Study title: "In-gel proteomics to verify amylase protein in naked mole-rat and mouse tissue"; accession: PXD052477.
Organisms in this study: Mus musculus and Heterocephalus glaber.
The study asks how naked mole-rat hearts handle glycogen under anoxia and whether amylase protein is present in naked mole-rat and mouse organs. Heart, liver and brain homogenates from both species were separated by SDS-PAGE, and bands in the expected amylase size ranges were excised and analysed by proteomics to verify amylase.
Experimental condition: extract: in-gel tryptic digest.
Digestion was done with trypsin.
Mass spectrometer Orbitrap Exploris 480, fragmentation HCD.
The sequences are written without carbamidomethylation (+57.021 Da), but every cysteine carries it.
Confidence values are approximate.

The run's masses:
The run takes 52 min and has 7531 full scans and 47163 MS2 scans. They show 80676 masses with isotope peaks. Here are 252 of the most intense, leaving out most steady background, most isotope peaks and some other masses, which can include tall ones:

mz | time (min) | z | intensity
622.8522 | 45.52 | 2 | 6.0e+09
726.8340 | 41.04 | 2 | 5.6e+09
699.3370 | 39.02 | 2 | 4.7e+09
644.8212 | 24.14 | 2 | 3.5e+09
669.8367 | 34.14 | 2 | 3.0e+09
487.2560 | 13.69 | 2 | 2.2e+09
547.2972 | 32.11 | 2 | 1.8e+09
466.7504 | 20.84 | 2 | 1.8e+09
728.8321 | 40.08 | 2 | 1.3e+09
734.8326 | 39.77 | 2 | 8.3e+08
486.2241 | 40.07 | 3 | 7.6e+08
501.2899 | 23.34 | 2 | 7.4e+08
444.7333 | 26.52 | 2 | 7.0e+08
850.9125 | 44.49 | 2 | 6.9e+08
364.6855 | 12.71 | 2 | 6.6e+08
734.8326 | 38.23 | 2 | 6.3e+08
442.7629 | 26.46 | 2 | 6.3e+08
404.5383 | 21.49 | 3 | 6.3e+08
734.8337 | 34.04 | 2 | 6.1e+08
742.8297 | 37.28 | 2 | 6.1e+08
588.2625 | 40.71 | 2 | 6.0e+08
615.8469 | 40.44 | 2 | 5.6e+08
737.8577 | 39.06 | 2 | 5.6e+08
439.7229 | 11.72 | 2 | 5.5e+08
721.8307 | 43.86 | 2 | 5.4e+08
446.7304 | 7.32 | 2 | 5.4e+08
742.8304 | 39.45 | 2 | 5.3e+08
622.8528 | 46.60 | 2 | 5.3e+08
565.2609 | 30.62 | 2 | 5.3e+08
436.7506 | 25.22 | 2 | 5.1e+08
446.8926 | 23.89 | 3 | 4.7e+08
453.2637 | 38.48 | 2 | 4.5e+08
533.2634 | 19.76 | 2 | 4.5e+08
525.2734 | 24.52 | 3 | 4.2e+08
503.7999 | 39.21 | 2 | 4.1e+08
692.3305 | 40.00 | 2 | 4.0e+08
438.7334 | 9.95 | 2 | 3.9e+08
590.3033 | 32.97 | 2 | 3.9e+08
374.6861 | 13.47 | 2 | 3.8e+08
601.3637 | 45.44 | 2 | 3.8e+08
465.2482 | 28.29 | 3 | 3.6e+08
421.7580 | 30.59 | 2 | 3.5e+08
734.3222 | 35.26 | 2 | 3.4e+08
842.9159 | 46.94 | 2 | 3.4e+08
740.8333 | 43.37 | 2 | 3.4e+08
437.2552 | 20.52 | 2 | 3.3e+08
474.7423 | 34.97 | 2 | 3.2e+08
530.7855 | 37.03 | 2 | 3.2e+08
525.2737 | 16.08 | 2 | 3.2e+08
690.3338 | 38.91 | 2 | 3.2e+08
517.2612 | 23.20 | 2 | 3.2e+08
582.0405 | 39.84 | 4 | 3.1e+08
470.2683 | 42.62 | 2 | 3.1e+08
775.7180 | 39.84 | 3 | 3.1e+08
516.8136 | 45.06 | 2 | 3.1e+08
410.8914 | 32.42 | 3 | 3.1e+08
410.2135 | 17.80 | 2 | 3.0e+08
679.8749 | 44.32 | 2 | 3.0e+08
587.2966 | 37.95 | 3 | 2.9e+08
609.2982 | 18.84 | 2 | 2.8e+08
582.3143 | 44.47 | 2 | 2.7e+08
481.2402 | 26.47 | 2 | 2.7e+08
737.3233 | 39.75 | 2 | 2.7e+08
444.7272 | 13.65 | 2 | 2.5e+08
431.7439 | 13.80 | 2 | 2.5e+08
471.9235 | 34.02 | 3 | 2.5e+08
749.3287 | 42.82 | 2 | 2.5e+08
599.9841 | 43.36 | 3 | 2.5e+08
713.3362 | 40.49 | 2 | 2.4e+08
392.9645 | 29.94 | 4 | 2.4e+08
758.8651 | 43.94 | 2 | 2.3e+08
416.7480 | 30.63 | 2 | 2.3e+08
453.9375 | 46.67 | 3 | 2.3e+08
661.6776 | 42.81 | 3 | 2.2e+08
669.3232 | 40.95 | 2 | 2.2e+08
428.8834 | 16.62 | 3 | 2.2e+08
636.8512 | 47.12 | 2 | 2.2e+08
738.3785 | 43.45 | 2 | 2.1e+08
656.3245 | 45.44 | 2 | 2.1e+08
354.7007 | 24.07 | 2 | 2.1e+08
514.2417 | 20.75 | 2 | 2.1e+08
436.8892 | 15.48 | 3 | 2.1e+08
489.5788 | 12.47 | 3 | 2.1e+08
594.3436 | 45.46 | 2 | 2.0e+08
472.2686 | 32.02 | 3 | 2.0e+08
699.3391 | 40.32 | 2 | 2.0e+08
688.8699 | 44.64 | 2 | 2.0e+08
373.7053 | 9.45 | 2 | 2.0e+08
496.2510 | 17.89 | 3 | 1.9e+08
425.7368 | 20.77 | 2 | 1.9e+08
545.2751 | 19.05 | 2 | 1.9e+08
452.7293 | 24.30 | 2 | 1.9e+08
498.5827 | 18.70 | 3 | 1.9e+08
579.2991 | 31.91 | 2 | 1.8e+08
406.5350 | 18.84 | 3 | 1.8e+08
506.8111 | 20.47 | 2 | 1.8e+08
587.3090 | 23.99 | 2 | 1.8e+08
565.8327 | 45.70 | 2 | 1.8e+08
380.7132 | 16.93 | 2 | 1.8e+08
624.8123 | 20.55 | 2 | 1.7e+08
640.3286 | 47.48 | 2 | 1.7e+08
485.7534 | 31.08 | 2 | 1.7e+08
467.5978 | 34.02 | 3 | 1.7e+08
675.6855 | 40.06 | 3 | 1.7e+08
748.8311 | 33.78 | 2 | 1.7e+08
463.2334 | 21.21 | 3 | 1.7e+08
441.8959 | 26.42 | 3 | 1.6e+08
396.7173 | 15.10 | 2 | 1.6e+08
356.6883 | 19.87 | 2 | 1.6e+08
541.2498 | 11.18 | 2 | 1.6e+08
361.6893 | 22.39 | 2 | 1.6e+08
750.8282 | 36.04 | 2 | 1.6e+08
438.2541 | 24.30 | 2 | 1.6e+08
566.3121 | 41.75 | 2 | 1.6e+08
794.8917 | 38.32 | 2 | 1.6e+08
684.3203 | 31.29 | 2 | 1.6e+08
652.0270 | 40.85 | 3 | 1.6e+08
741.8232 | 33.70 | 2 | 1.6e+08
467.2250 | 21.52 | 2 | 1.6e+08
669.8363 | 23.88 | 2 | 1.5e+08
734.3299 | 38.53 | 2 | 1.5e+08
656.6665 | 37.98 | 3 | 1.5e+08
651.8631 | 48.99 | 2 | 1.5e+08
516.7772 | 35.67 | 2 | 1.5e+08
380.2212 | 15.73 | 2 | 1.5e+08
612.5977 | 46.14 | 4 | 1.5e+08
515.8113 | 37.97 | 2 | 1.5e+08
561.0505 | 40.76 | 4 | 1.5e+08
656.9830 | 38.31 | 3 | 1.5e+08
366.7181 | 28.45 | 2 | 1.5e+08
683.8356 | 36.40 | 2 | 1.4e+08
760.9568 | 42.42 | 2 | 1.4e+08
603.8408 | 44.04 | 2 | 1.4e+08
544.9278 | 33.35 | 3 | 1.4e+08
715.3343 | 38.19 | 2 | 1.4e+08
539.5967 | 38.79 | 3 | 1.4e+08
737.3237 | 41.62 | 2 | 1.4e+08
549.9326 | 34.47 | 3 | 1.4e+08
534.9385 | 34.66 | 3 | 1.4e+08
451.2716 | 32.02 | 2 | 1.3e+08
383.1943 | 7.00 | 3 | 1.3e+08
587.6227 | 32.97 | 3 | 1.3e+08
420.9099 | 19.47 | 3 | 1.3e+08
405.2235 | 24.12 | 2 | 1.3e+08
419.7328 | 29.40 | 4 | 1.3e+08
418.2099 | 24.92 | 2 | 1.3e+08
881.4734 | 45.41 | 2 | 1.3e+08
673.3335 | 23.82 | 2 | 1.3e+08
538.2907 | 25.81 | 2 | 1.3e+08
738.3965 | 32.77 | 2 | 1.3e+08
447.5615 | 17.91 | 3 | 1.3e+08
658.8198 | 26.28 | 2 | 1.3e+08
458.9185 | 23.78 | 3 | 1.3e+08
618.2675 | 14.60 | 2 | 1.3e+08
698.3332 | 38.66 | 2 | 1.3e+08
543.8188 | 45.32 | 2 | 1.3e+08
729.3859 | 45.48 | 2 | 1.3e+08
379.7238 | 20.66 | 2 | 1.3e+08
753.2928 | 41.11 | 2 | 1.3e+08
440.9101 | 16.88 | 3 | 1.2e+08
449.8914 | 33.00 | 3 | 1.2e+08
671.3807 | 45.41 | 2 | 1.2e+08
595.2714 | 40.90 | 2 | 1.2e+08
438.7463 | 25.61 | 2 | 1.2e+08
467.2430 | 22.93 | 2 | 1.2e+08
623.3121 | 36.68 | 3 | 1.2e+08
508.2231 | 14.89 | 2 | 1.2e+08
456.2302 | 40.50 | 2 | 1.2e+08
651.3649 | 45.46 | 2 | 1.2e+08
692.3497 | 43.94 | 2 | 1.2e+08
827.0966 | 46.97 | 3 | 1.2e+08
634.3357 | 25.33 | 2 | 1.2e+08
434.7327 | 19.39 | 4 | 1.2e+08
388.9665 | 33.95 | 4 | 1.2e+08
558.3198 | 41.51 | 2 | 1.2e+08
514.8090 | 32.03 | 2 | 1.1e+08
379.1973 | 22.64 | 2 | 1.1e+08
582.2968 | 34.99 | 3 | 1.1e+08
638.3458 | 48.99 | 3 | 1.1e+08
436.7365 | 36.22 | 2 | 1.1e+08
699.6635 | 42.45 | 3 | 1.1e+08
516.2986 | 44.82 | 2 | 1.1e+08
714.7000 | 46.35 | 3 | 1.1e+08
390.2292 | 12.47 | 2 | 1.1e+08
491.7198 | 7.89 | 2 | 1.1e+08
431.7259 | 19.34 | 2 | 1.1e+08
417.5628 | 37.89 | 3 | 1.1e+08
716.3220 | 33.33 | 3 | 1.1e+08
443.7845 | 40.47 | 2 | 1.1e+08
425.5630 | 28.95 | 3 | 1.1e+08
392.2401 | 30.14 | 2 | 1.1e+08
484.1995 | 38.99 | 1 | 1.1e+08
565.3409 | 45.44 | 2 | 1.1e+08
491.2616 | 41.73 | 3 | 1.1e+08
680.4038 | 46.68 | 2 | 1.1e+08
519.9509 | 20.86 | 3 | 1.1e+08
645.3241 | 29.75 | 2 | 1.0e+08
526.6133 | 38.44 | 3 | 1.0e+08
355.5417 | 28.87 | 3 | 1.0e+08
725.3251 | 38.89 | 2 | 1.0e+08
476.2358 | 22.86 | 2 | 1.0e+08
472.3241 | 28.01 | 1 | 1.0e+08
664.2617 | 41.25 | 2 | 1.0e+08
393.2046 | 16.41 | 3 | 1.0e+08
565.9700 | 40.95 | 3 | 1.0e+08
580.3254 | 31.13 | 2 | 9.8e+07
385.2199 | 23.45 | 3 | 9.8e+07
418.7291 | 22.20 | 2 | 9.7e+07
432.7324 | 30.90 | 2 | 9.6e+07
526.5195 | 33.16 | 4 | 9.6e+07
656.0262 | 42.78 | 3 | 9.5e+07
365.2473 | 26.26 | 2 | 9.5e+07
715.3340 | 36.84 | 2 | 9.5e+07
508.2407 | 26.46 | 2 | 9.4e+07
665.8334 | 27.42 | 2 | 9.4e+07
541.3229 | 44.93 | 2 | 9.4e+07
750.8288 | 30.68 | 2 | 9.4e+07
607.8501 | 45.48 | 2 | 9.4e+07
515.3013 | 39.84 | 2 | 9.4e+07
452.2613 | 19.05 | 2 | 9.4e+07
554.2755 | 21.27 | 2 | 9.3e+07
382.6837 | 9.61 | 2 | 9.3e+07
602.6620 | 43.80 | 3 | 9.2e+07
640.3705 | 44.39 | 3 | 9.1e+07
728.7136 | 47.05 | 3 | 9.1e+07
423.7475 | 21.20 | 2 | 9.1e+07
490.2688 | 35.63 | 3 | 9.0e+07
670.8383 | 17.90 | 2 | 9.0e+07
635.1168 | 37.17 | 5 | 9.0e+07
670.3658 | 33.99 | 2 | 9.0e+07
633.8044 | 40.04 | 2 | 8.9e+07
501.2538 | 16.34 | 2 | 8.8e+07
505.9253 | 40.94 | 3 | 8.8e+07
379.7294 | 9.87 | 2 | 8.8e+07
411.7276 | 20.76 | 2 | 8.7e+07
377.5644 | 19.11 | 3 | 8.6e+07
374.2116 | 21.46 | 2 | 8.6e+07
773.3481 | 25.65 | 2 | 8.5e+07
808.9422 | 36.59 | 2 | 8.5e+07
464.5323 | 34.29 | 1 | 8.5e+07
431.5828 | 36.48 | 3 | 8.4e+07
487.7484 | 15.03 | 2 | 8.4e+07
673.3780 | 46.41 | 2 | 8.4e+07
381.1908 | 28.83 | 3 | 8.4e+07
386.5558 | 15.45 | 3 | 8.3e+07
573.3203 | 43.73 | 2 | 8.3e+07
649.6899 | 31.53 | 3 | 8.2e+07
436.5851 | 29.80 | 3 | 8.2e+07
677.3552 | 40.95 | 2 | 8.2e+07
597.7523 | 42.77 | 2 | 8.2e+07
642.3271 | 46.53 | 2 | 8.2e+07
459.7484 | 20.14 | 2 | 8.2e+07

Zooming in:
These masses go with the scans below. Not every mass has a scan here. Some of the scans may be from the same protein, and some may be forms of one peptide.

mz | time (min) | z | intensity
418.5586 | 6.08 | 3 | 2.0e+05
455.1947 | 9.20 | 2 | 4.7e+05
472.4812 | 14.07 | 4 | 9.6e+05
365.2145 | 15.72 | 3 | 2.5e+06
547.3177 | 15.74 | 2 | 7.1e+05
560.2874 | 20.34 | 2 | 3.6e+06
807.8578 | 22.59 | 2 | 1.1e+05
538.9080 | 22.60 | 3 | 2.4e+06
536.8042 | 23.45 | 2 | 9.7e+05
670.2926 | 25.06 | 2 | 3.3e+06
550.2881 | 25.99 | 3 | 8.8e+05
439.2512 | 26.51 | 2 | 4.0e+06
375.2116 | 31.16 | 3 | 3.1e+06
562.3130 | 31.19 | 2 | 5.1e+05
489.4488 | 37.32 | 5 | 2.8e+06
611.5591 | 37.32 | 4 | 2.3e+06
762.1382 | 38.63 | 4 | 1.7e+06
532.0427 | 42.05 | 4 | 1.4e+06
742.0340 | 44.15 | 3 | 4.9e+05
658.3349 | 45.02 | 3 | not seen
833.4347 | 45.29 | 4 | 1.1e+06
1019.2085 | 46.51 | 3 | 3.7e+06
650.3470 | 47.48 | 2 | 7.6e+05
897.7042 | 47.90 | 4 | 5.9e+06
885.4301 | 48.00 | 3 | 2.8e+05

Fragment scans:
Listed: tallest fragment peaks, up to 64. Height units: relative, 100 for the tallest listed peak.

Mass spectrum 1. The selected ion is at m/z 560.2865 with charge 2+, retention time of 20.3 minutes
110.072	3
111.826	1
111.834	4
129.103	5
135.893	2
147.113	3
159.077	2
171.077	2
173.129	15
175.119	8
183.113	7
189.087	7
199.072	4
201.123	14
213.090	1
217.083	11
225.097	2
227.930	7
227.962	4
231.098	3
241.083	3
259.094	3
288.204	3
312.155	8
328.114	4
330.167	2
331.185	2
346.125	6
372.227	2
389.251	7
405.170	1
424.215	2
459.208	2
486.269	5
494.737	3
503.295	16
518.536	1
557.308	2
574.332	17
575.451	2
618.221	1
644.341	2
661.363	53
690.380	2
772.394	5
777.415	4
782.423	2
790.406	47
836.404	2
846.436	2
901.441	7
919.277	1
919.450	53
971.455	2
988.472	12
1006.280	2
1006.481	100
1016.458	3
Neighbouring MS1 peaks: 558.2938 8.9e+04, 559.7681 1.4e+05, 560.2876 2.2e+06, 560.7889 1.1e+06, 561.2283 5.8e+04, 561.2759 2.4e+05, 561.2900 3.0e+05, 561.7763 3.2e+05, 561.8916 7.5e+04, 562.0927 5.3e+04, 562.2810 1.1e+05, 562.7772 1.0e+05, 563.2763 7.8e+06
Top hit: ISEESANTLR [secure, 99%]
Protein: Delta(3)-Delta(2)-enoyl-CoA isomerase (Eci2, G5C8W8, Heterocephalus glaber)
Ions assigned: int SA at 159.08 | a(2)+ at 173.13 | y(1)+ at 175.12 | b(2)-H2O+ at 183.11 | int SE-CO at 189.09 | int SE-H2O at 199.07 | b(2)+ at 201.12 | int SE at 217.08 | int EE-CO at 231.10 | int EE-H2O at 241.08 | int EE at 259.09 | y(2)+ at 288.20 | b(3)-H2O+ at 312.16 | int SEE-H2O at 328.11 | b(3)+ at 330.17 | y(6)++ at 331.19 | int SEE at 346.13 | y(3)-NH3+ at 372.23 | y(3)+ at 389.25 | b(4)+ at 459.21 | y(4)-NH3+ at 486.27 | y(9)-H2O++ at 494.74 | y(4)+ at 503.30 | y(5)-NH3+ at 557.31 | y(5)+ at 574.33 | y(6)-NH3+ at 644.34 | y(6)+ at 661.36 | y(7)-H2O+ at 772.39 | y(7)+ at 790.41 | y(8)-H2O+ at 901.44 | y(8)+ at 919.45 | y(9)-H2O+ at 988.47 | y(9)+ at 1006.48

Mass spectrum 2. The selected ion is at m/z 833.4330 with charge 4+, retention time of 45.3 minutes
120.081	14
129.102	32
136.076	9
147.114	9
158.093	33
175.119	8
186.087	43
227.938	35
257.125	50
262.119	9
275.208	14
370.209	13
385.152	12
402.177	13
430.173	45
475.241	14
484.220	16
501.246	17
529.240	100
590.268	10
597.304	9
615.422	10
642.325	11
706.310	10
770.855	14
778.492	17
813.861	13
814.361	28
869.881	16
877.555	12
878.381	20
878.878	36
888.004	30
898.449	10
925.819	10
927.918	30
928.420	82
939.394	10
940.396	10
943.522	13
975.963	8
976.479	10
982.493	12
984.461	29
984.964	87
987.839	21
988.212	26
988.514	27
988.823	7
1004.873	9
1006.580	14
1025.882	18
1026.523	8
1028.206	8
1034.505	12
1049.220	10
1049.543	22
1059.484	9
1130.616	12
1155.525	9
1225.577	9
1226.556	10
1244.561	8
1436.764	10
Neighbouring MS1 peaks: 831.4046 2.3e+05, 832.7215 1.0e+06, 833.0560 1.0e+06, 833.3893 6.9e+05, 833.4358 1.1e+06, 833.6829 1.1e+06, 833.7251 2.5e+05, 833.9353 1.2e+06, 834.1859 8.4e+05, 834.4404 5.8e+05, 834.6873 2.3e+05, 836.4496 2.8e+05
Top hit: NAALWSSHETM[Oxidation]LAQPLKDSDIEVYNIIKK [probable, 90%]
Protein: Serine hydroxymethyltransferase (Shmt1, G5BMY1, Heterocephalus glaber)
Ions assigned: y(1)-H2O+ at 129.10 | imm(Y) at 136.08 | y(1)+ at 147.11 | a(2)+ at 158.09 | b(2)+ at 186.09 | b(3)+ at 257.13 | y(2)+ at 275.21 | b(4)+ at 370.21 | y(5)+ at 615.42 | b(13)-NH3++ at 706.31 | y(6)+ at 778.49 | y(7)+ at 877.56 | y(15)++ at 888.00 | y(24)+++ at 925.82 | y(16)-NH3++ at 943.52 | y(25)+++ at 987.84 | y(8)+ at 1006.58 | y(27)+++ at 1049.22 | b(11)+ at 1244.56 | y(12)+ at 1436.76

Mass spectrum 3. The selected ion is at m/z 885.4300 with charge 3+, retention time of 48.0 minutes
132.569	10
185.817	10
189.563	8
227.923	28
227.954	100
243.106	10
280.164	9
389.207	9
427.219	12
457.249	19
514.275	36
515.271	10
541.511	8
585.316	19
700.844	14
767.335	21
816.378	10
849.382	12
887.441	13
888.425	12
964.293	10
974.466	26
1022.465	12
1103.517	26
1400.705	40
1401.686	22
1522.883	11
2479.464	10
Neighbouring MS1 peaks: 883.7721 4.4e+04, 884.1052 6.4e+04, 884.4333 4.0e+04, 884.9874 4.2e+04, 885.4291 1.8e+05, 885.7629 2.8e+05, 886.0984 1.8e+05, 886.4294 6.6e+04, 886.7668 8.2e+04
Top hit: QNYVDFVSSLTPSLESSSQAGPGAGR [probable, 90%]
Protein: Delta(3)-Delta(2)-enoyl-CoA isomerase (Eci2, G5C8W8, Heterocephalus glaber)
Ions assigned: b(2)+ at 243.11 | int SSLT at 389.21 | int PSLE at 427.22 | y(5)+ at 457.25 | y(6)+ at 514.28 | y(7)+ at 585.32 | y(15)++ at 700.84 | b(6)+ at 767.34 | b(7)-NH3+ at 849.38 | y(10)+ at 887.44 | y(11)+ at 974.47 | b(9)-H2O+ at 1022.47 | y(12)+ at 1103.52

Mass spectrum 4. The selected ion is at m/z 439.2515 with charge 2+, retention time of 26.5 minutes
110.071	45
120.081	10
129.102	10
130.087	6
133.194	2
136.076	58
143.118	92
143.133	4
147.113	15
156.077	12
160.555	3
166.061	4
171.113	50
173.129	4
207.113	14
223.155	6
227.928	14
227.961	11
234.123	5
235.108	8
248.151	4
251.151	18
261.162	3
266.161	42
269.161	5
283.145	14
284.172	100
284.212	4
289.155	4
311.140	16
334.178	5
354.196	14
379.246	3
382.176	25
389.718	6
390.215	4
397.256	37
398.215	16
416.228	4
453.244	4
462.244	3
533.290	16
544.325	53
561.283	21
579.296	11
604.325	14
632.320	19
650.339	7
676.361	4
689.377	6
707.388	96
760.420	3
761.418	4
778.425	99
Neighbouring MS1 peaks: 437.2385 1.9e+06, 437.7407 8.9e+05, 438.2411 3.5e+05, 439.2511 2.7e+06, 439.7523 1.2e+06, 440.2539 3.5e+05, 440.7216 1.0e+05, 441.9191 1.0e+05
Top hit: VAYFIHK [secure, 99%]
Protein: Serine hydroxymethyltransferase (Shmt1, G5BMY1, Heterocephalus glaber)
Ions assigned: imm(H) at 110.07 | imm(F) at 120.08 | y(1)-H2O+ at 129.10 | y(1)-NH3+ at 130.09 | imm(Y) at 136.08 | a(2)+ at 143.12 | y(1)+ at 147.11 | b(2)+ at 171.11 | int AY-CO at 207.11 | int IH-CO at 223.16 | int AY at 235.11 | int IH at 251.15 | int FI at 261.16 | y(2)-H2O+ at 266.16 | int YF-CO at 283.15 | y(2)+ at 284.17 | int YF at 311.14 | b(3)+ at 334.18 | y(5)++ at 354.20 | y(3)-H2O+ at 379.25 | int AYF at 382.18 | y(6)++ at 389.72 | y(3)+ at 397.26 | y(4)+ at 544.33 | int YFIH at 561.28 | y(5)+ at 707.39 | y(6)+ at 778.43

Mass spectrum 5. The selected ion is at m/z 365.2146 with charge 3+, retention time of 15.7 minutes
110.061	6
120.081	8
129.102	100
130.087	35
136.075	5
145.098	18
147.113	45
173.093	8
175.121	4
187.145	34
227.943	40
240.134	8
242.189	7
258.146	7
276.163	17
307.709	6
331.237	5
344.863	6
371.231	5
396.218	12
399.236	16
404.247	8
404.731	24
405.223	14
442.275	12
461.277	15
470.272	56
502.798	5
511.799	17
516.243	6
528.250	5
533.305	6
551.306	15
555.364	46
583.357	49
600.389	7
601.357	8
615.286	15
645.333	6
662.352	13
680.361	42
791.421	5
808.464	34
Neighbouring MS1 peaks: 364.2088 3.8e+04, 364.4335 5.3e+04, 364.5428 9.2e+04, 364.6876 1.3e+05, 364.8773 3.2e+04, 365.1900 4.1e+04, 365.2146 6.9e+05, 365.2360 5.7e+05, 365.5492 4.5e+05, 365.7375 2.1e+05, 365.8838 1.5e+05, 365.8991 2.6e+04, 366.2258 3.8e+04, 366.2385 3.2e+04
Top hit: ATLKEFKEK [secure, 99%]
Protein: Serine hydroxymethyltransferase (Shmt1, G5BMY1, Heterocephalus glaber)
Ions assigned: imm(F) at 120.08 | y(1)-H2O+ at 129.10 | y(1)-NH3+ at 130.09 | a(2)+ at 145.10 | y(1)+ at 147.11 | b(2)+ at 173.09 | y(2)-H2O+ at 258.15 | y(4)++ at 276.16 | int LKE at 371.23 | y(6)-NH3++ at 396.22 | y(3)+ at 404.25 | y(6)++ at 404.73 | y(7)++ at 461.28 | y(8)-H2O++ at 502.80 | y(8)++ at 511.80 | y(4)-H2O+ at 533.31 | y(5)-H2O+ at 662.35 | y(5)+ at 680.36 | y(6)-NH3+ at 791.42 | y(6)+ at 808.46

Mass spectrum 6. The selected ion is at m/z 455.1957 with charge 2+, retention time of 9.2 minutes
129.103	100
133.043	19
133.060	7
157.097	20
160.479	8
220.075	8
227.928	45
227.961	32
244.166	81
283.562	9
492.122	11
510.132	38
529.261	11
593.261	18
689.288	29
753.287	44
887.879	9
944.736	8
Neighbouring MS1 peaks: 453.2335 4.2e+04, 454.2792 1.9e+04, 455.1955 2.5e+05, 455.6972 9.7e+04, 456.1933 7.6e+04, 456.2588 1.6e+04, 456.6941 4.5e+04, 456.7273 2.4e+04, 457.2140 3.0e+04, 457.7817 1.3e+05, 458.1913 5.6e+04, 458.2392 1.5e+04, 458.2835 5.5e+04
Top hit: GVCSM[Oxidation]DPK [probable, 90%]
Protein: Serine hydroxymethyltransferase (Shmt1, G5BMY1, Heterocephalus glaber)
Ions assigned: a(2)+ at 129.10 | imm(C(cam)) at 133.04 | b(2)+ at 157.10 | y(2)+ at 244.17 | int CSM[Oxidation]D at 510.13 | y(5)-CH4SO+ at 529.26 | y(5)+ at 593.26 | y(6)-CH4SO+ at 689.29 | y(6)+ at 753.29

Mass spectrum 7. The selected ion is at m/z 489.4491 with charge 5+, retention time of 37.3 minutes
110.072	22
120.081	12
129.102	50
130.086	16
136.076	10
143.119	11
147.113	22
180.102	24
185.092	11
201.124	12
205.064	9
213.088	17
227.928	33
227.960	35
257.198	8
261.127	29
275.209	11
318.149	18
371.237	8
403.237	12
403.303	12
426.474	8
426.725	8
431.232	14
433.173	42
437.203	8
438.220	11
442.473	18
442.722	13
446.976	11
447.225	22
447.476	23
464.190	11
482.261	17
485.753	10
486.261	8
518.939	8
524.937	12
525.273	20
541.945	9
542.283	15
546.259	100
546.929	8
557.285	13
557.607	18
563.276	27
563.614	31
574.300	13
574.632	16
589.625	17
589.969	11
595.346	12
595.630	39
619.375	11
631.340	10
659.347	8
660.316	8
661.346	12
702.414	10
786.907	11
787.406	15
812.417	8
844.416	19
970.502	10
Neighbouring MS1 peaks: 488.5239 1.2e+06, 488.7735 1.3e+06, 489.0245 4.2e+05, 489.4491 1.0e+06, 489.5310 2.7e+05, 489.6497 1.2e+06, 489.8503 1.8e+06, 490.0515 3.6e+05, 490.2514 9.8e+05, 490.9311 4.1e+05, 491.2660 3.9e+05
Top hit: IM[Oxidation]GLDLPDGGHLTHGFM[Oxidation]TDKKK [secure, 99%]
Protein: Serine hydroxymethyltransferase (Shmt1, G5BMY1, Heterocephalus glaber)
Ions assigned: imm(H) at 110.07 | imm(F) at 120.08 | y(1)-H2O+ at 129.10 | y(1)-NH3+ at 130.09 | y(1)+ at 147.11 | y(2)-H2O+ at 257.20 | b(2)+ at 261.13 | y(2)+ at 275.21 | b(3)+ at 318.15 | a(4)+ at 403.24 | y(3)+ at 403.30 | b(4)+ at 431.23 | int M[Oxidation]GLD at 433.17 | int PDGGH at 464.19 | b(5)-CH4SO+ at 482.26 | y(8)++ at 485.75 | y(14)+++ at 524.94 | y(14)+++ isotope at 525.27 | b(5)+ at 546.26 | y(15)+++ at 563.28 | y(15)+++ isotope at 563.61 | b(6)-CH4SO+ at 595.35 | y(16)+++ at 595.63 | y(5)+ at 619.38 | b(6)+ at 659.35 | y(11)++ at 661.35 | y(6)-CH4SO+ at 702.41 | y(14)++ at 786.91 | y(14)++ isotope at 787.41 | y(15)-CH4SO++ at 812.42 | y(15)++ at 844.42 | y(8)+ at 970.50

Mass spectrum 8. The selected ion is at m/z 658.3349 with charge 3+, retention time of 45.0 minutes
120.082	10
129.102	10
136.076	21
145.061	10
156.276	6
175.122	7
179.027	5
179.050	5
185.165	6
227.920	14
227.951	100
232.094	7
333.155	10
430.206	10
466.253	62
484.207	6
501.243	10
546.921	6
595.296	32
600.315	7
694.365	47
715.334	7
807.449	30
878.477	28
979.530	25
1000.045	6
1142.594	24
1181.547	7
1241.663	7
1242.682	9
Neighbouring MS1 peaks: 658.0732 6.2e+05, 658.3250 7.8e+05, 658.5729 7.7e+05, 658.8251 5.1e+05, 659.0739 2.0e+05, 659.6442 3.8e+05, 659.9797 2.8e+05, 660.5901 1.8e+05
Top hit: SGSPANFAVYTALVEPHGR [secure, 99%]
Protein: Serine hydroxymethyltransferase (Shmt1, G5BMY1, Heterocephalus glaber)
Ions assigned: imm(F) at 120.08 | imm(Y) at 136.08 | b(2)+ at 145.06 | y(1)+ at 175.12 | b(3)+ at 232.09 | int ANF at 333.16 | y(4)+ at 466.25 | int PANFA at 501.24 | y(5)+ at 595.30 | int PANFAV at 600.32 | y(6)+ at 694.37 | y(7)+ at 807.45 | y(8)+ at 878.48 | y(9)+ at 979.53 | y(10)+ at 1142.59 | y(11)+ at 1241.66

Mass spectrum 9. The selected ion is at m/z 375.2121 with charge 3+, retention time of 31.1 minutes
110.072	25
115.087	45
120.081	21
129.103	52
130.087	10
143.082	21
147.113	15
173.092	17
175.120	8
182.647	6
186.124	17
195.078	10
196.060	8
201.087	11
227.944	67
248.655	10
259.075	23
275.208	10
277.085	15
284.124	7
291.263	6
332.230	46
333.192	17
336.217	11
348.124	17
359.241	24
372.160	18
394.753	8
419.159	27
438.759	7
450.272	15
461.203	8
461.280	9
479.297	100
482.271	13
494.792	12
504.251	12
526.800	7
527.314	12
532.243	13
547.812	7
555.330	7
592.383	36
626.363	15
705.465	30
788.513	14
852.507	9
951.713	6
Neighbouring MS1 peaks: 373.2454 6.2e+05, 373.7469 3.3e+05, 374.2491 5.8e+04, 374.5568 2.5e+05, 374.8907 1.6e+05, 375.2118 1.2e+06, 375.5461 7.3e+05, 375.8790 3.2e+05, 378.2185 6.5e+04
Top hit: AAEM[Oxidation]LIFGKK [probable, 95%]
Protein: Delta(3)-Delta(2)-enoyl-CoA isomerase (Eci2, G5C8W8, Heterocephalus glaber) (or a close relative)
Ions assigned: a(2)+ at 115.09 | imm(F) at 120.08 | y(1)-H2O+ at 129.10 | y(1)-NH3+ at 130.09 | b(2)+ at 143.08 | y(1)+ at 147.11 | int AE-CO at 173.09 | int GK at 186.12 | int AE at 201.09 | int EM[Oxidation]-H2O at 259.08 | y(2)+ at 275.21 | int EM[Oxidation] at 277.09 | y(3)+ at 332.23 | int FGK at 333.19 | int AEM[Oxidation] at 348.12 | b(4)+ at 419.16 | y(4)+ at 479.30 | y(8)-H2O++ at 482.27 | y(9)-CH4SO++ at 494.79 | a(5)+ at 504.25 | y(9)++ at 526.80 | b(5)+ at 532.24 | y(5)+ at 592.38 | y(6)+ at 705.47 | y(7)+ at 852.51

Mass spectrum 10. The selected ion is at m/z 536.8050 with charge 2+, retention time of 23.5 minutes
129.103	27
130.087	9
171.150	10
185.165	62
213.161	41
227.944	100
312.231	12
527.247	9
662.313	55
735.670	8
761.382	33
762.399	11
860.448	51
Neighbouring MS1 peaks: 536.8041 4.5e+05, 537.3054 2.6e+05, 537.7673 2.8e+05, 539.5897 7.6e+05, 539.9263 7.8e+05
Top hit: VIVVGDQSAGK [probable, 90%]
Protein: Dynamin-like GTPase OPA1, mitochondrial (OPA1, A0A0P6JUR1, Heterocephalus glaber)
Ions assigned: y(1)-H2O+ at 129.10 | y(1)-NH3+ at 130.09 | a(2)+ at 185.17 | b(2)+ at 213.16 | b(3)+ at 312.23 | y(7)+ at 662.31 | y(8)+ at 761.38 | y(9)+ at 860.45

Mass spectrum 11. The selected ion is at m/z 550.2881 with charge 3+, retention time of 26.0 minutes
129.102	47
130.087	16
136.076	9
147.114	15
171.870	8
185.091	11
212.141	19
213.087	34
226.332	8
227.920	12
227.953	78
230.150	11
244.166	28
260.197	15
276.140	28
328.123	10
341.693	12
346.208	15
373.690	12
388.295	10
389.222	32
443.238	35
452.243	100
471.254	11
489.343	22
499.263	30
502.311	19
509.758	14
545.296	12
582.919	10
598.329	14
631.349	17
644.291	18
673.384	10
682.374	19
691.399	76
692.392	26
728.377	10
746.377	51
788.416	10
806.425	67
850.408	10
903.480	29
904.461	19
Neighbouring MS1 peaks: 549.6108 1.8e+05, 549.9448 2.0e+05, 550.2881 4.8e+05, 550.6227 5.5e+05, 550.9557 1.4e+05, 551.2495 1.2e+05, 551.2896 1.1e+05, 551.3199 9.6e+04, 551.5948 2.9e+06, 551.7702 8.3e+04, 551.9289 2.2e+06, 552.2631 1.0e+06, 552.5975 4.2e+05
Top hit: M[Oxidation]KLLEDPDSDTKLK [secure, 99%]
Protein: Delta(3)-Delta(2)-enoyl-CoA isomerase (Eci2, G5C8W8, Heterocephalus glaber)
Ions assigned: y(1)-H2O+ at 129.10 | y(1)-NH3+ at 130.09 | y(1)+ at 147.11 | int DP-CO at 185.09 | b(2)-CH4SO+ at 212.14 | int DP at 213.09 | int TK at 230.15 | y(2)+ at 260.20 | b(2)+ at 276.14 | y(6)++ at 346.21 | b(6)++ at 373.69 | y(3)+ at 388.30 | b(3)+ at 389.22 | y(8)-H2O++ at 443.24 | y(8)++ at 452.24 | y(4)+ at 489.34 | b(4)+ at 502.31 | y(9)++ at 509.76 | b(5)+ at 631.35 | int PDSDTK at 644.29 | y(6)-H2O+ at 673.38 | b(6)-CH4SO+ at 682.37 | y(6)+ at 691.40 | b(6)-H2O+ at 728.38 | b(6)+ at 746.38 | y(7)-H2O+ at 788.42 | y(7)+ at 806.43 | y(8)+ at 903.48

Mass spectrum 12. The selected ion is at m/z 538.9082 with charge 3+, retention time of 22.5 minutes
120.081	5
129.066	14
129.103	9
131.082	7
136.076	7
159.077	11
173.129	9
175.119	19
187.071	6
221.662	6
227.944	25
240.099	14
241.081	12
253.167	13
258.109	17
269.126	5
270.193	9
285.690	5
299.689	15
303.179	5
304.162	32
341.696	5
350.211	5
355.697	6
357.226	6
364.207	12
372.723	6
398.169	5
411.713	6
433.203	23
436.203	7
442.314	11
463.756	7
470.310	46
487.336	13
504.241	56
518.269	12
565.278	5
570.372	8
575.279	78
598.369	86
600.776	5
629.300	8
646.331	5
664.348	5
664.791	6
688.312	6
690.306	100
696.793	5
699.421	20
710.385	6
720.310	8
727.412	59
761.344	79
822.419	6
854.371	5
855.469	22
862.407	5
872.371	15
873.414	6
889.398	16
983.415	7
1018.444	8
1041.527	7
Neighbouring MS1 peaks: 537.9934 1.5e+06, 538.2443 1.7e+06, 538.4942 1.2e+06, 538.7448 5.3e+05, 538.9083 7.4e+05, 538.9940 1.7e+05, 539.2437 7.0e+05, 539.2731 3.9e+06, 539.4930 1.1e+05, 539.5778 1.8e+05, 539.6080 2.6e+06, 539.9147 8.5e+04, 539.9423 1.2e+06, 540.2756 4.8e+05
Top hit: ASQEDFDSAVDRM[Oxidation]K [probable, 90%]
Protein: Delta(3)-Delta(2)-enoyl-CoA isomerase (Eci2, G5C8W8, Heterocephalus glaber)
Ions assigned: imm(F) at 120.08 | y(1)-H2O+ at 129.10 | a(2)+ at 131.08 | b(2)+ at 159.08 | b(3)-H2O+ at 269.13 | b(4)-H2O+ at 398.17 | y(7)++ at 411.71 | y(4)+ at 565.28 | y(5)-H2O+ at 646.33 | y(5)+ at 664.35 | y(11)++ at 664.79 | y(12)-NH3++ at 720.31 | y(7)+ at 822.42
Looks chimeric with: IRSLQEQADAAEER, 3+, precursor 539.27. Ions: y(1)+ at 175.12 | b(2)+ at 270.19 | y(2)+ at 304.16 | b(3)+ at 357.23 | y(3)+ at 433.20 | b(4)+ at 470.31 | y(4)+ at 504.24 | y(5)+ at 575.28 | b(5)+ at 598.37 | y(6)+ at 690.31 | b(6)+ at 727.41 | y(7)+ at 761.34 | b(7)+ at 855.47 | y(8)+ at 889.40 | y(9)+ at 1018.44

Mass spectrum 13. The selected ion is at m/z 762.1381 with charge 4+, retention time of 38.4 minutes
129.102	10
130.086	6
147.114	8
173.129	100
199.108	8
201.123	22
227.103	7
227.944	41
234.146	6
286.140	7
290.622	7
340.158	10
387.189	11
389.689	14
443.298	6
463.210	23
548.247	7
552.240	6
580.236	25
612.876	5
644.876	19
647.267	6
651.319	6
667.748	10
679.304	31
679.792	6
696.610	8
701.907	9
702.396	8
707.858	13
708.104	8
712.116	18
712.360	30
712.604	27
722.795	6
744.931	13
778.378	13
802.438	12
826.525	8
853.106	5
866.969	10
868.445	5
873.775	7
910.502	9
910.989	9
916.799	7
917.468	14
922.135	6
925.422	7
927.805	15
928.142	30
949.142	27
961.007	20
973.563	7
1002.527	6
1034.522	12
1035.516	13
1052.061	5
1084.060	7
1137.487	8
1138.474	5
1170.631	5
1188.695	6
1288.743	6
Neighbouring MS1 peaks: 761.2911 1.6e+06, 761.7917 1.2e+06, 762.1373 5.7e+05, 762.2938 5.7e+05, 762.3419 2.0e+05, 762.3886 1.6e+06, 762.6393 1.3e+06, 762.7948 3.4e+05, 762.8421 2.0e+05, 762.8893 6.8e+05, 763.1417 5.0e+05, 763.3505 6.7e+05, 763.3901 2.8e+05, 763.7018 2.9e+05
Top hit: SLPESEHVVM[Oxidation]TSEDSITTIM[Oxidation]LNRPAKK [secure, 99%]
Protein: Delta(3)-Delta(2)-enoyl-CoA isomerase (Eci2, G5C8W8, Heterocephalus glaber)
Ions assigned: y(1)-H2O+ at 129.10 | y(1)-NH3+ at 130.09 | y(1)+ at 147.11 | a(2)+ at 173.13 | b(2)+ at 201.12 | y(4)+ at 443.30 | int PESEH at 580.24 | y(11)-CH4SO++ at 612.88 | y(11)++ at 644.88 | int PESEHV at 679.30 | y(13)++ at 744.93 | y(7)+ at 826.53 | y(15)++ at 866.97 | y(23)+++ at 873.78 | y(24)+++ at 916.80 | y(25)+++ at 949.14 | y(17)++ at 961.01 | y(8)+ at 973.56 | y(18)-CH4SO++ at 1002.53 | y(18)++ at 1034.52 | y(19)-CH4SO++ at 1052.06 | y(19)++ at 1084.06 | y(11)+ at 1288.74

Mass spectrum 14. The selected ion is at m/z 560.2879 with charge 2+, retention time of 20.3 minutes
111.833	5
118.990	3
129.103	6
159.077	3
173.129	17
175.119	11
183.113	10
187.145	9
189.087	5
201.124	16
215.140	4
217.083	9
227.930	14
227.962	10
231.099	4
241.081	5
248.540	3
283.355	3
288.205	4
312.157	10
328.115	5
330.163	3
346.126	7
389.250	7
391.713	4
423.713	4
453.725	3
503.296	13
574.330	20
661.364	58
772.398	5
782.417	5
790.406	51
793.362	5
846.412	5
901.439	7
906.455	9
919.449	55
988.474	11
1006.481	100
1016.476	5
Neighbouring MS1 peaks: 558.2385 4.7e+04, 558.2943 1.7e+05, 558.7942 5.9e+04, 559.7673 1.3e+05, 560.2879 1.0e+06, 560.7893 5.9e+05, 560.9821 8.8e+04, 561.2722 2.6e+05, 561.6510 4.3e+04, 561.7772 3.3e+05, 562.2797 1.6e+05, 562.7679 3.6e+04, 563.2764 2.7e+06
The same precursor as scan 1 and at about the same time. Shared peaks include that scan's y(2)+, y(3)+, y(4)+, y(5)+, y(6)+, y(7)+, y(8)+ and y(9)+.
Top hit: ISEESANTLR [secure, 99%]
Protein: Delta(3)-Delta(2)-enoyl-CoA isomerase (Eci2, G5C8W8, Heterocephalus glaber)
Ions assigned: int SA at 159.08 | a(2)+ at 173.13 | y(1)+ at 175.12 | b(2)-H2O+ at 183.11 | int TL-CO at 187.15 | int SE-CO at 189.09 | b(2)+ at 201.12 | int TL at 215.14 | int SE at 217.08 | y(2)+ at 288.21 | b(3)-H2O+ at 312.16 | int SEE-H2O at 328.12 | b(3)+ at 330.16 | int SEE at 346.13 | y(3)+ at 389.25 | y(4)+ at 503.30 | y(5)+ at 574.33 | y(6)+ at 661.36 | y(7)-H2O+ at 772.40 | y(7)+ at 790.41 | y(8)-H2O+ at 901.44 | y(8)+ at 919.45 | y(9)-H2O+ at 988.47 | y(9)+ at 1006.48

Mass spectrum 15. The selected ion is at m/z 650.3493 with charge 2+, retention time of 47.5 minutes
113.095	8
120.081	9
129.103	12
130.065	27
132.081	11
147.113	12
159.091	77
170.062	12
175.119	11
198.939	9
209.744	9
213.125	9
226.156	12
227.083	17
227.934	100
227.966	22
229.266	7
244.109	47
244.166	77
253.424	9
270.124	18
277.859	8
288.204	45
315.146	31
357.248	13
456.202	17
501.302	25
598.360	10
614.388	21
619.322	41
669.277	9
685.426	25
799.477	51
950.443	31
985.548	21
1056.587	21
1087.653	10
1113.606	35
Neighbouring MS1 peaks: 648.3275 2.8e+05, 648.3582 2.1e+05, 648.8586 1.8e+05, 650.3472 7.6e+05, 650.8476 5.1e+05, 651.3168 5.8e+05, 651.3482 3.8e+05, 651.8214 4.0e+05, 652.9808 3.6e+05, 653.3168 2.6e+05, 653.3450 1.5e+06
Top hit: WGAWNALGSLPK [secure, 99%]
Protein: Delta(3)-Delta(2)-enoyl-CoA isomerase (Eci2, G5C8W8, Heterocephalus glaber)
Ions assigned: y(1)-H2O+ at 129.10 | y(1)+ at 147.11 | imm(W) at 159.09 | y(2)-H2O+ at 226.16 | b(2)+ at 244.11 | y(2)+ at 244.17 | b(3)+ at 315.15 | y(3)+ at 357.25 | y(5)+ at 501.30 | y(6)+ at 614.39 | b(6)-NH3+ at 669.28 | y(7)+ at 685.43 | y(9)+ at 985.55 | y(10)+ at 1056.59 | y(11)+ at 1113.61

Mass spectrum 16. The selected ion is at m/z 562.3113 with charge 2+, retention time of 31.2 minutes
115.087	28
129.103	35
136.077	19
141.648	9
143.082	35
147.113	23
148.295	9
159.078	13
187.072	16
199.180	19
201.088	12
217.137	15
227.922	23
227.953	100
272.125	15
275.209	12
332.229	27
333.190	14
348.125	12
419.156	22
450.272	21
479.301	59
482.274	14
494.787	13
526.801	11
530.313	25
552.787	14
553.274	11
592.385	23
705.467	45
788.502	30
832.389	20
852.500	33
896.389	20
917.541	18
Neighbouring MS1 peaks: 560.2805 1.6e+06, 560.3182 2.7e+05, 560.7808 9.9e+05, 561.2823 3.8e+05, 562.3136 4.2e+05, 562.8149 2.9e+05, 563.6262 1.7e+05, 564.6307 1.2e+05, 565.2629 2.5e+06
Same neutral mass as scan 9, in a different charge state and at about the same time. The peaks in common include that scan's y(1)+, y(2)+, y(3)+, y(4)+, y(5)+, y(6)+, y(7)+ and y(9)++.
Top hit: AAEM[Oxidation]LIFGKK [probable, 95%]
Protein: Delta(3)-Delta(2)-enoyl-CoA isomerase (Eci2, G5C8W8, Heterocephalus glaber) (or a close relative)
Ions assigned: a(2)+ at 115.09 | y(1)-H2O+ at 129.10 | b(2)+ at 143.08 | y(1)+ at 147.11 | int AE at 201.09 | b(3)+ at 272.13 | y(2)+ at 275.21 | y(3)+ at 332.23 | int AEM[Oxidation] at 348.13 | b(4)+ at 419.16 | y(4)+ at 479.30 | y(8)-H2O++ at 482.27 | y(9)++ at 526.80 | parent-CH4SO++ at 530.31 | y(5)+ at 592.39 | y(6)+ at 705.47 | y(7)-CH4SO+ at 788.50 | y(7)+ at 852.50

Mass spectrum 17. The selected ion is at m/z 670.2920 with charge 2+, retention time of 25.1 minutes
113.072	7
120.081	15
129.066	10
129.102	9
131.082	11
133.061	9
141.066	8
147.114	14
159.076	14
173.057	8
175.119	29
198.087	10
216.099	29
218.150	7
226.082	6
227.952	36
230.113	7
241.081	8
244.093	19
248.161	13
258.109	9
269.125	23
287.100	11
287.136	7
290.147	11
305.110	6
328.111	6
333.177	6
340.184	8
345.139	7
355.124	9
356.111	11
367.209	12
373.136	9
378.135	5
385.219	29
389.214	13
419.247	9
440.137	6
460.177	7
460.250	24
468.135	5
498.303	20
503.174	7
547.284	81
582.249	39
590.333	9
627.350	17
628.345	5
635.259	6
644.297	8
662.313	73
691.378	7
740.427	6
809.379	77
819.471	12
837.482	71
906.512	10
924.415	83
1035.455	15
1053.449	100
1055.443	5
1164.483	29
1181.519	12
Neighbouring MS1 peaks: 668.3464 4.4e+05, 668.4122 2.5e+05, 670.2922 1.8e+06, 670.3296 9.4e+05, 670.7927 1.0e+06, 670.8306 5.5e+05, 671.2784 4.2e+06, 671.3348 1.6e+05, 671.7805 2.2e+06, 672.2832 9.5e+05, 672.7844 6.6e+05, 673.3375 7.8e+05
Against scan 12, the neutral mass is about 275.13 Da lighter. Recurring here: that scan's b(2)+. Shifted by that mass: scan 12's y(4)+ to 290.15 (y(2)+ here), y(5)+ to 389.21 (y(3)+ here), y(7)+ to 547.28 (y(5)+ here).
Top hit: ASQEDFDSAVDR [secure, 99%]
Protein: Delta(3)-Delta(2)-enoyl-CoA isomerase (Eci2, G5C8W8, Heterocephalus glaber)
Ions assigned: imm(F) at 120.08 | a(2)+ at 131.08 | b(2)-H2O+ at 141.07 | b(2)+ at 159.08 | y(1)+ at 175.12 | int SQ-H2O at 198.09 | int SQ at 216.10 | int QE-CO at 230.11 | int QE at 258.11 | b(3)-H2O+ at 269.13 | b(3)+ at 287.14 | y(2)+ at 290.15 | int SQE at 345.14 | int QED-H2O at 355.12 | int QED at 373.14 | y(3)+ at 389.21 | y(4)+ at 460.25 | y(5)+ at 547.28 | y(10)-H2O++ at 582.25 | y(6)-H2O+ at 644.30 | y(6)+ at 662.31 | y(7)+ at 809.38 | y(8)+ at 924.42 | y(9)+ at 1053.45 | y(10)-NH3+ at 1164.48 | y(10)+ at 1181.52

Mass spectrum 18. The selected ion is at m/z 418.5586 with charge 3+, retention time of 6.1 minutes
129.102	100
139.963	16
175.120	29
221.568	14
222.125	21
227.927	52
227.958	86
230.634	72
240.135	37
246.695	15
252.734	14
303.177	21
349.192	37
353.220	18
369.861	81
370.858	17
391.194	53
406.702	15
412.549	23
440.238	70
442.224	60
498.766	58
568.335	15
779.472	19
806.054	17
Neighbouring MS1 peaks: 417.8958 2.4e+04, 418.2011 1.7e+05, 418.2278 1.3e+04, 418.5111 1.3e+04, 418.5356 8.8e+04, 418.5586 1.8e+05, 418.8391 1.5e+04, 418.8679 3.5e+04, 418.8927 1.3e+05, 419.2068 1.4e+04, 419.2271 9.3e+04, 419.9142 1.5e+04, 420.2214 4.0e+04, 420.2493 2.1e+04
Top hit: EKLADEKHQR [secure, 99%]
Protein: Serine hydroxymethyltransferase (Shmt1, G5BMY1, Heterocephalus glaber)
Ions assigned: y(1)+ at 175.12 | b(2)-H2O+ at 240.14 | y(2)+ at 303.18 | y(5)++ at 349.19 | b(3)-H2O+ at 353.22 | y(6)++ at 406.70 | parent-H2O+++ at 412.55 | y(3)+ at 440.24 | y(7)++ at 442.22 | y(8)++ at 498.77 | y(4)+ at 568.34

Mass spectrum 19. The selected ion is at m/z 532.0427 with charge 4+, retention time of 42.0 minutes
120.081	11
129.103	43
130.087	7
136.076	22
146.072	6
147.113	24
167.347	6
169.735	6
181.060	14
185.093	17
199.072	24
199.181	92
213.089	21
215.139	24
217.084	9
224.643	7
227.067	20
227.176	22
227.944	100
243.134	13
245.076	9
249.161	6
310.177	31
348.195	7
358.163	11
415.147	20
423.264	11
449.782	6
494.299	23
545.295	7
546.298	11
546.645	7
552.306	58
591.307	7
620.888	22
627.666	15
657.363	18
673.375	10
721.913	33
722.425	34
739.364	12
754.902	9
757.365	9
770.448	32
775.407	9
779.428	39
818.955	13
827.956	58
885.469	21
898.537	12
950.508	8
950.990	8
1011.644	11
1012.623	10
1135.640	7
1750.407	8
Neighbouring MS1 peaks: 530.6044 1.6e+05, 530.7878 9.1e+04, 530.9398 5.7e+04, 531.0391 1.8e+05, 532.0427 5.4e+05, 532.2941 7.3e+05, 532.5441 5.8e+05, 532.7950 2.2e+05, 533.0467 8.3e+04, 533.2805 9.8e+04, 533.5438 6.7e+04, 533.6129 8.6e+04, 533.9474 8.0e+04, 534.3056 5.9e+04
Top hit: LLEDPDSDTKLKLYALYK [secure, 99%]
Protein: Delta(3)-Delta(2)-enoyl-CoA isomerase (Eci2, G5C8W8, Heterocephalus glaber)
Ions assigned: y(1)-H2O+ at 129.10 | y(1)-NH3+ at 130.09 | imm(Y) at 136.08 | y(1)+ at 147.11 | int DP-CO at 185.09 | int DT-H2O at 199.07 | a(2)+ at 199.18 | int DP at 213.09 | int LE-CO at 215.14 | int DT at 217.08 | int ED-H2O at 227.07 | b(2)+ at 227.18 | int LE at 243.13 | int ED at 245.08 | y(2)+ at 310.18 | int LYA at 348.20 | int LED at 358.16 | int DPDS at 415.15 | y(3)+ at 423.26 | y(7)++ at 449.78 | y(4)+ at 494.30 | y(14)+++ at 552.31 | y(10)++ at 620.89 | y(5)+ at 657.36 | y(12)++ at 721.91 | y(6)+ at 770.45 | y(13)++ at 779.43 | y(14)-H2O++ at 818.96 | y(14)++ at 827.96 | y(15)++ at 885.47 | y(7)+ at 898.54 | y(8)+ at 1011.64

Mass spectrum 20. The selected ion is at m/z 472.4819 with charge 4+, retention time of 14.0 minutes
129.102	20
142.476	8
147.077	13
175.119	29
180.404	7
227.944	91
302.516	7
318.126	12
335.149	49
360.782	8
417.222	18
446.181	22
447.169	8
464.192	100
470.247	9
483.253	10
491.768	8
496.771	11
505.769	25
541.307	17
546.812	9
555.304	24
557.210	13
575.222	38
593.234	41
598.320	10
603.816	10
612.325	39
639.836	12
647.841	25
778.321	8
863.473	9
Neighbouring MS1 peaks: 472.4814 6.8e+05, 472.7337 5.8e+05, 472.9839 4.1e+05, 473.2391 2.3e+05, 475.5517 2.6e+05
Top hit: SSEKEKLHAVNAEECR [secure, 99%]
Protein: Delta(3)-Delta(2)-enoyl-CoA isomerase (Eci2, G5C8W8, Heterocephalus glaber)
Ions assigned: a(2)+ at 147.08 | y(1)+ at 175.12 | y(2)-NH3+ at 318.13 | y(2)+ at 335.15 | y(3)-H2O+ at 446.18 | y(3)-NH3+ at 447.17 | y(3)+ at 464.19 | b(8)++ at 470.25 | b(9)-H2O++ at 496.77 | b(9)++ at 505.77 | b(10)++ at 555.30 | y(4)-H2O+ at 575.22 | y(4)+ at 593.23 | b(11)-NH3++ at 603.82 | b(11)++ at 612.33 | b(12)++ at 647.84 | y(6)+ at 778.32

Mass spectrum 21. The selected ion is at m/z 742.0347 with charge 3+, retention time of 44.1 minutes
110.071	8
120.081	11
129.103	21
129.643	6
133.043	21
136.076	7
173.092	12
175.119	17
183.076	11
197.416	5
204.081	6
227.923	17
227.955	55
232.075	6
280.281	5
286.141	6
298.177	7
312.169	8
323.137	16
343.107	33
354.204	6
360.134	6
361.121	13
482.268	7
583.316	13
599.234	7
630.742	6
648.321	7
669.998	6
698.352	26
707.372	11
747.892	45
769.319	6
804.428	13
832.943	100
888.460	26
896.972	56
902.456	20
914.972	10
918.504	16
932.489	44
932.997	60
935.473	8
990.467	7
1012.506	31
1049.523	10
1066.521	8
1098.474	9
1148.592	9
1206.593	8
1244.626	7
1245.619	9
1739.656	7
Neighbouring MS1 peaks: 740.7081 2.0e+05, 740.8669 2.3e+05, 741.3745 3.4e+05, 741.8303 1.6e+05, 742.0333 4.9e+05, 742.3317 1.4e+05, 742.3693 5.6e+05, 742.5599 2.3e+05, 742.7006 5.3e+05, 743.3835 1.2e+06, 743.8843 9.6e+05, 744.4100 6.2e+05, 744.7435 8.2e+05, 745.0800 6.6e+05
Top hit: EACAQGLVTEVFPDRTFQR [secure, 99%]
Protein: Delta(3)-Delta(2)-enoyl-CoA isomerase (Eci2, G5C8W8, Heterocephalus glaber)
Ions assigned: imm(F) at 120.08 | imm(C(cam)) at 133.04 | a(2)+ at 173.09 | y(1)+ at 175.12 | b(2)-H2O+ at 183.08 | int AC-CO at 204.08 | int AC at 232.08 | b(3)-H2O+ at 343.11 | y(5)++ at 354.20 | int CAQ at 360.13 | b(3)+ at 361.12 | y(9)++ at 583.32 | b(6)-H2O+ at 599.23 | y(11)++ at 698.35 | y(12)++ at 747.89 | y(13)++ at 804.43 | y(14)++ at 832.94 | y(15)-NH3++ at 888.46 | y(15)++ at 896.97 | y(7)-NH3+ at 902.46 | y(16)++ at 932.49 | y(16)++ isotope at 933.00 | y(17)++ at 1012.51 | y(8)-NH3+ at 1049.52 | y(9)-NH3+ at 1148.59

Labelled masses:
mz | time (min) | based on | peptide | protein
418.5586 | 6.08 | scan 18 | EKLADEKHQR | Shmt1
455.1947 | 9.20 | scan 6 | GVCSM[Oxidation]DPK | Shmt1
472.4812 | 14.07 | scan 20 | SSEKEKLHAVNAEECR | Eci2
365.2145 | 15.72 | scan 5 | ATLKEFKEK | Shmt1
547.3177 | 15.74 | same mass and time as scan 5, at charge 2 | ATLKEFKEK | Shmt1
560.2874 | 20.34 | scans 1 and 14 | ISEESANTLR | Eci2
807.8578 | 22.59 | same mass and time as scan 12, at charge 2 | ASQEDFDSAVDRM[Oxidation]K | Eci2
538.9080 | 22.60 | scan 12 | ASQEDFDSAVDRM[Oxidation]K | Eci2
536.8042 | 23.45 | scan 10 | VIVVGDQSAGK | OPA1
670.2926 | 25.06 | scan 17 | ASQEDFDSAVDR | Eci2
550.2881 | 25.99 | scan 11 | M[Oxidation]KLLEDPDSDTKLK | Eci2
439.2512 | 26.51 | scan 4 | VAYFIHK | Shmt1
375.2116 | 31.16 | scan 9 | AAEM[Oxidation]LIFGKK | Eci2 (or a close relative)
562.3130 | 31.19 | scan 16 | AAEM[Oxidation]LIFGKK | Eci2 (or a close relative)
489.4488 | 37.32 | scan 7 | IM[Oxidation]GLDLPDGGHLTHGFM[Oxidation]TDKKK | Shmt1
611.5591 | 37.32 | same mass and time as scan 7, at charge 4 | IM[Oxidation]GLDLPDGGHLTHGFM[Oxidation]TDKKK | Shmt1
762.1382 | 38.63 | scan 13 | SLPESEHVVM[Oxidation]TSEDSITTIM[Oxidation]LNRPAKK | Eci2
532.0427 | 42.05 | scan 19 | LLEDPDSDTKLKLYALYK | Eci2
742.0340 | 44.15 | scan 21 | EACAQGLVTEVFPDRTFQR | Eci2
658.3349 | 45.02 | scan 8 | SGSPANFAVYTALVEPHGR | Shmt1
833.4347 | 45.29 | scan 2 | NAALWSSHETM[Oxidation]LAQPLKDSDIEVYNIIKK | Shmt1
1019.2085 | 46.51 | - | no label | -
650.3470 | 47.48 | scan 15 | WGAWNALGSLPK | Eci2
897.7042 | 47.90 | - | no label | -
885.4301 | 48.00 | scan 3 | QNYVDFVSSLTPSLESSSQAGPGAGR | Eci2

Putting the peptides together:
- Scans 1, 3, 9, 11, 12, 13, 14, 15, 16, 17, 19, 20 and 21: 11 peptides of Delta(3)-Delta(2)-enoyl-CoA isomerase (Eci2, G5C8W8, Heterocephalus glaber). These scans cover residues 3-34, 57-68, 73-125, 180-189, 260-269, 274-292 and 318-333 of its 358 residues. 1 of the peptides could also come from a close relative.
- Scans 2, 4, 5, 6, 7, 8 and 18: 7 peptides of Serine hydroxymethyltransferase (Shmt1, G5BMY1, Heterocephalus glaber). These scans cover residues 11-39, 119-159, 272-279, 421-427 and 443-459 of its 483 residues.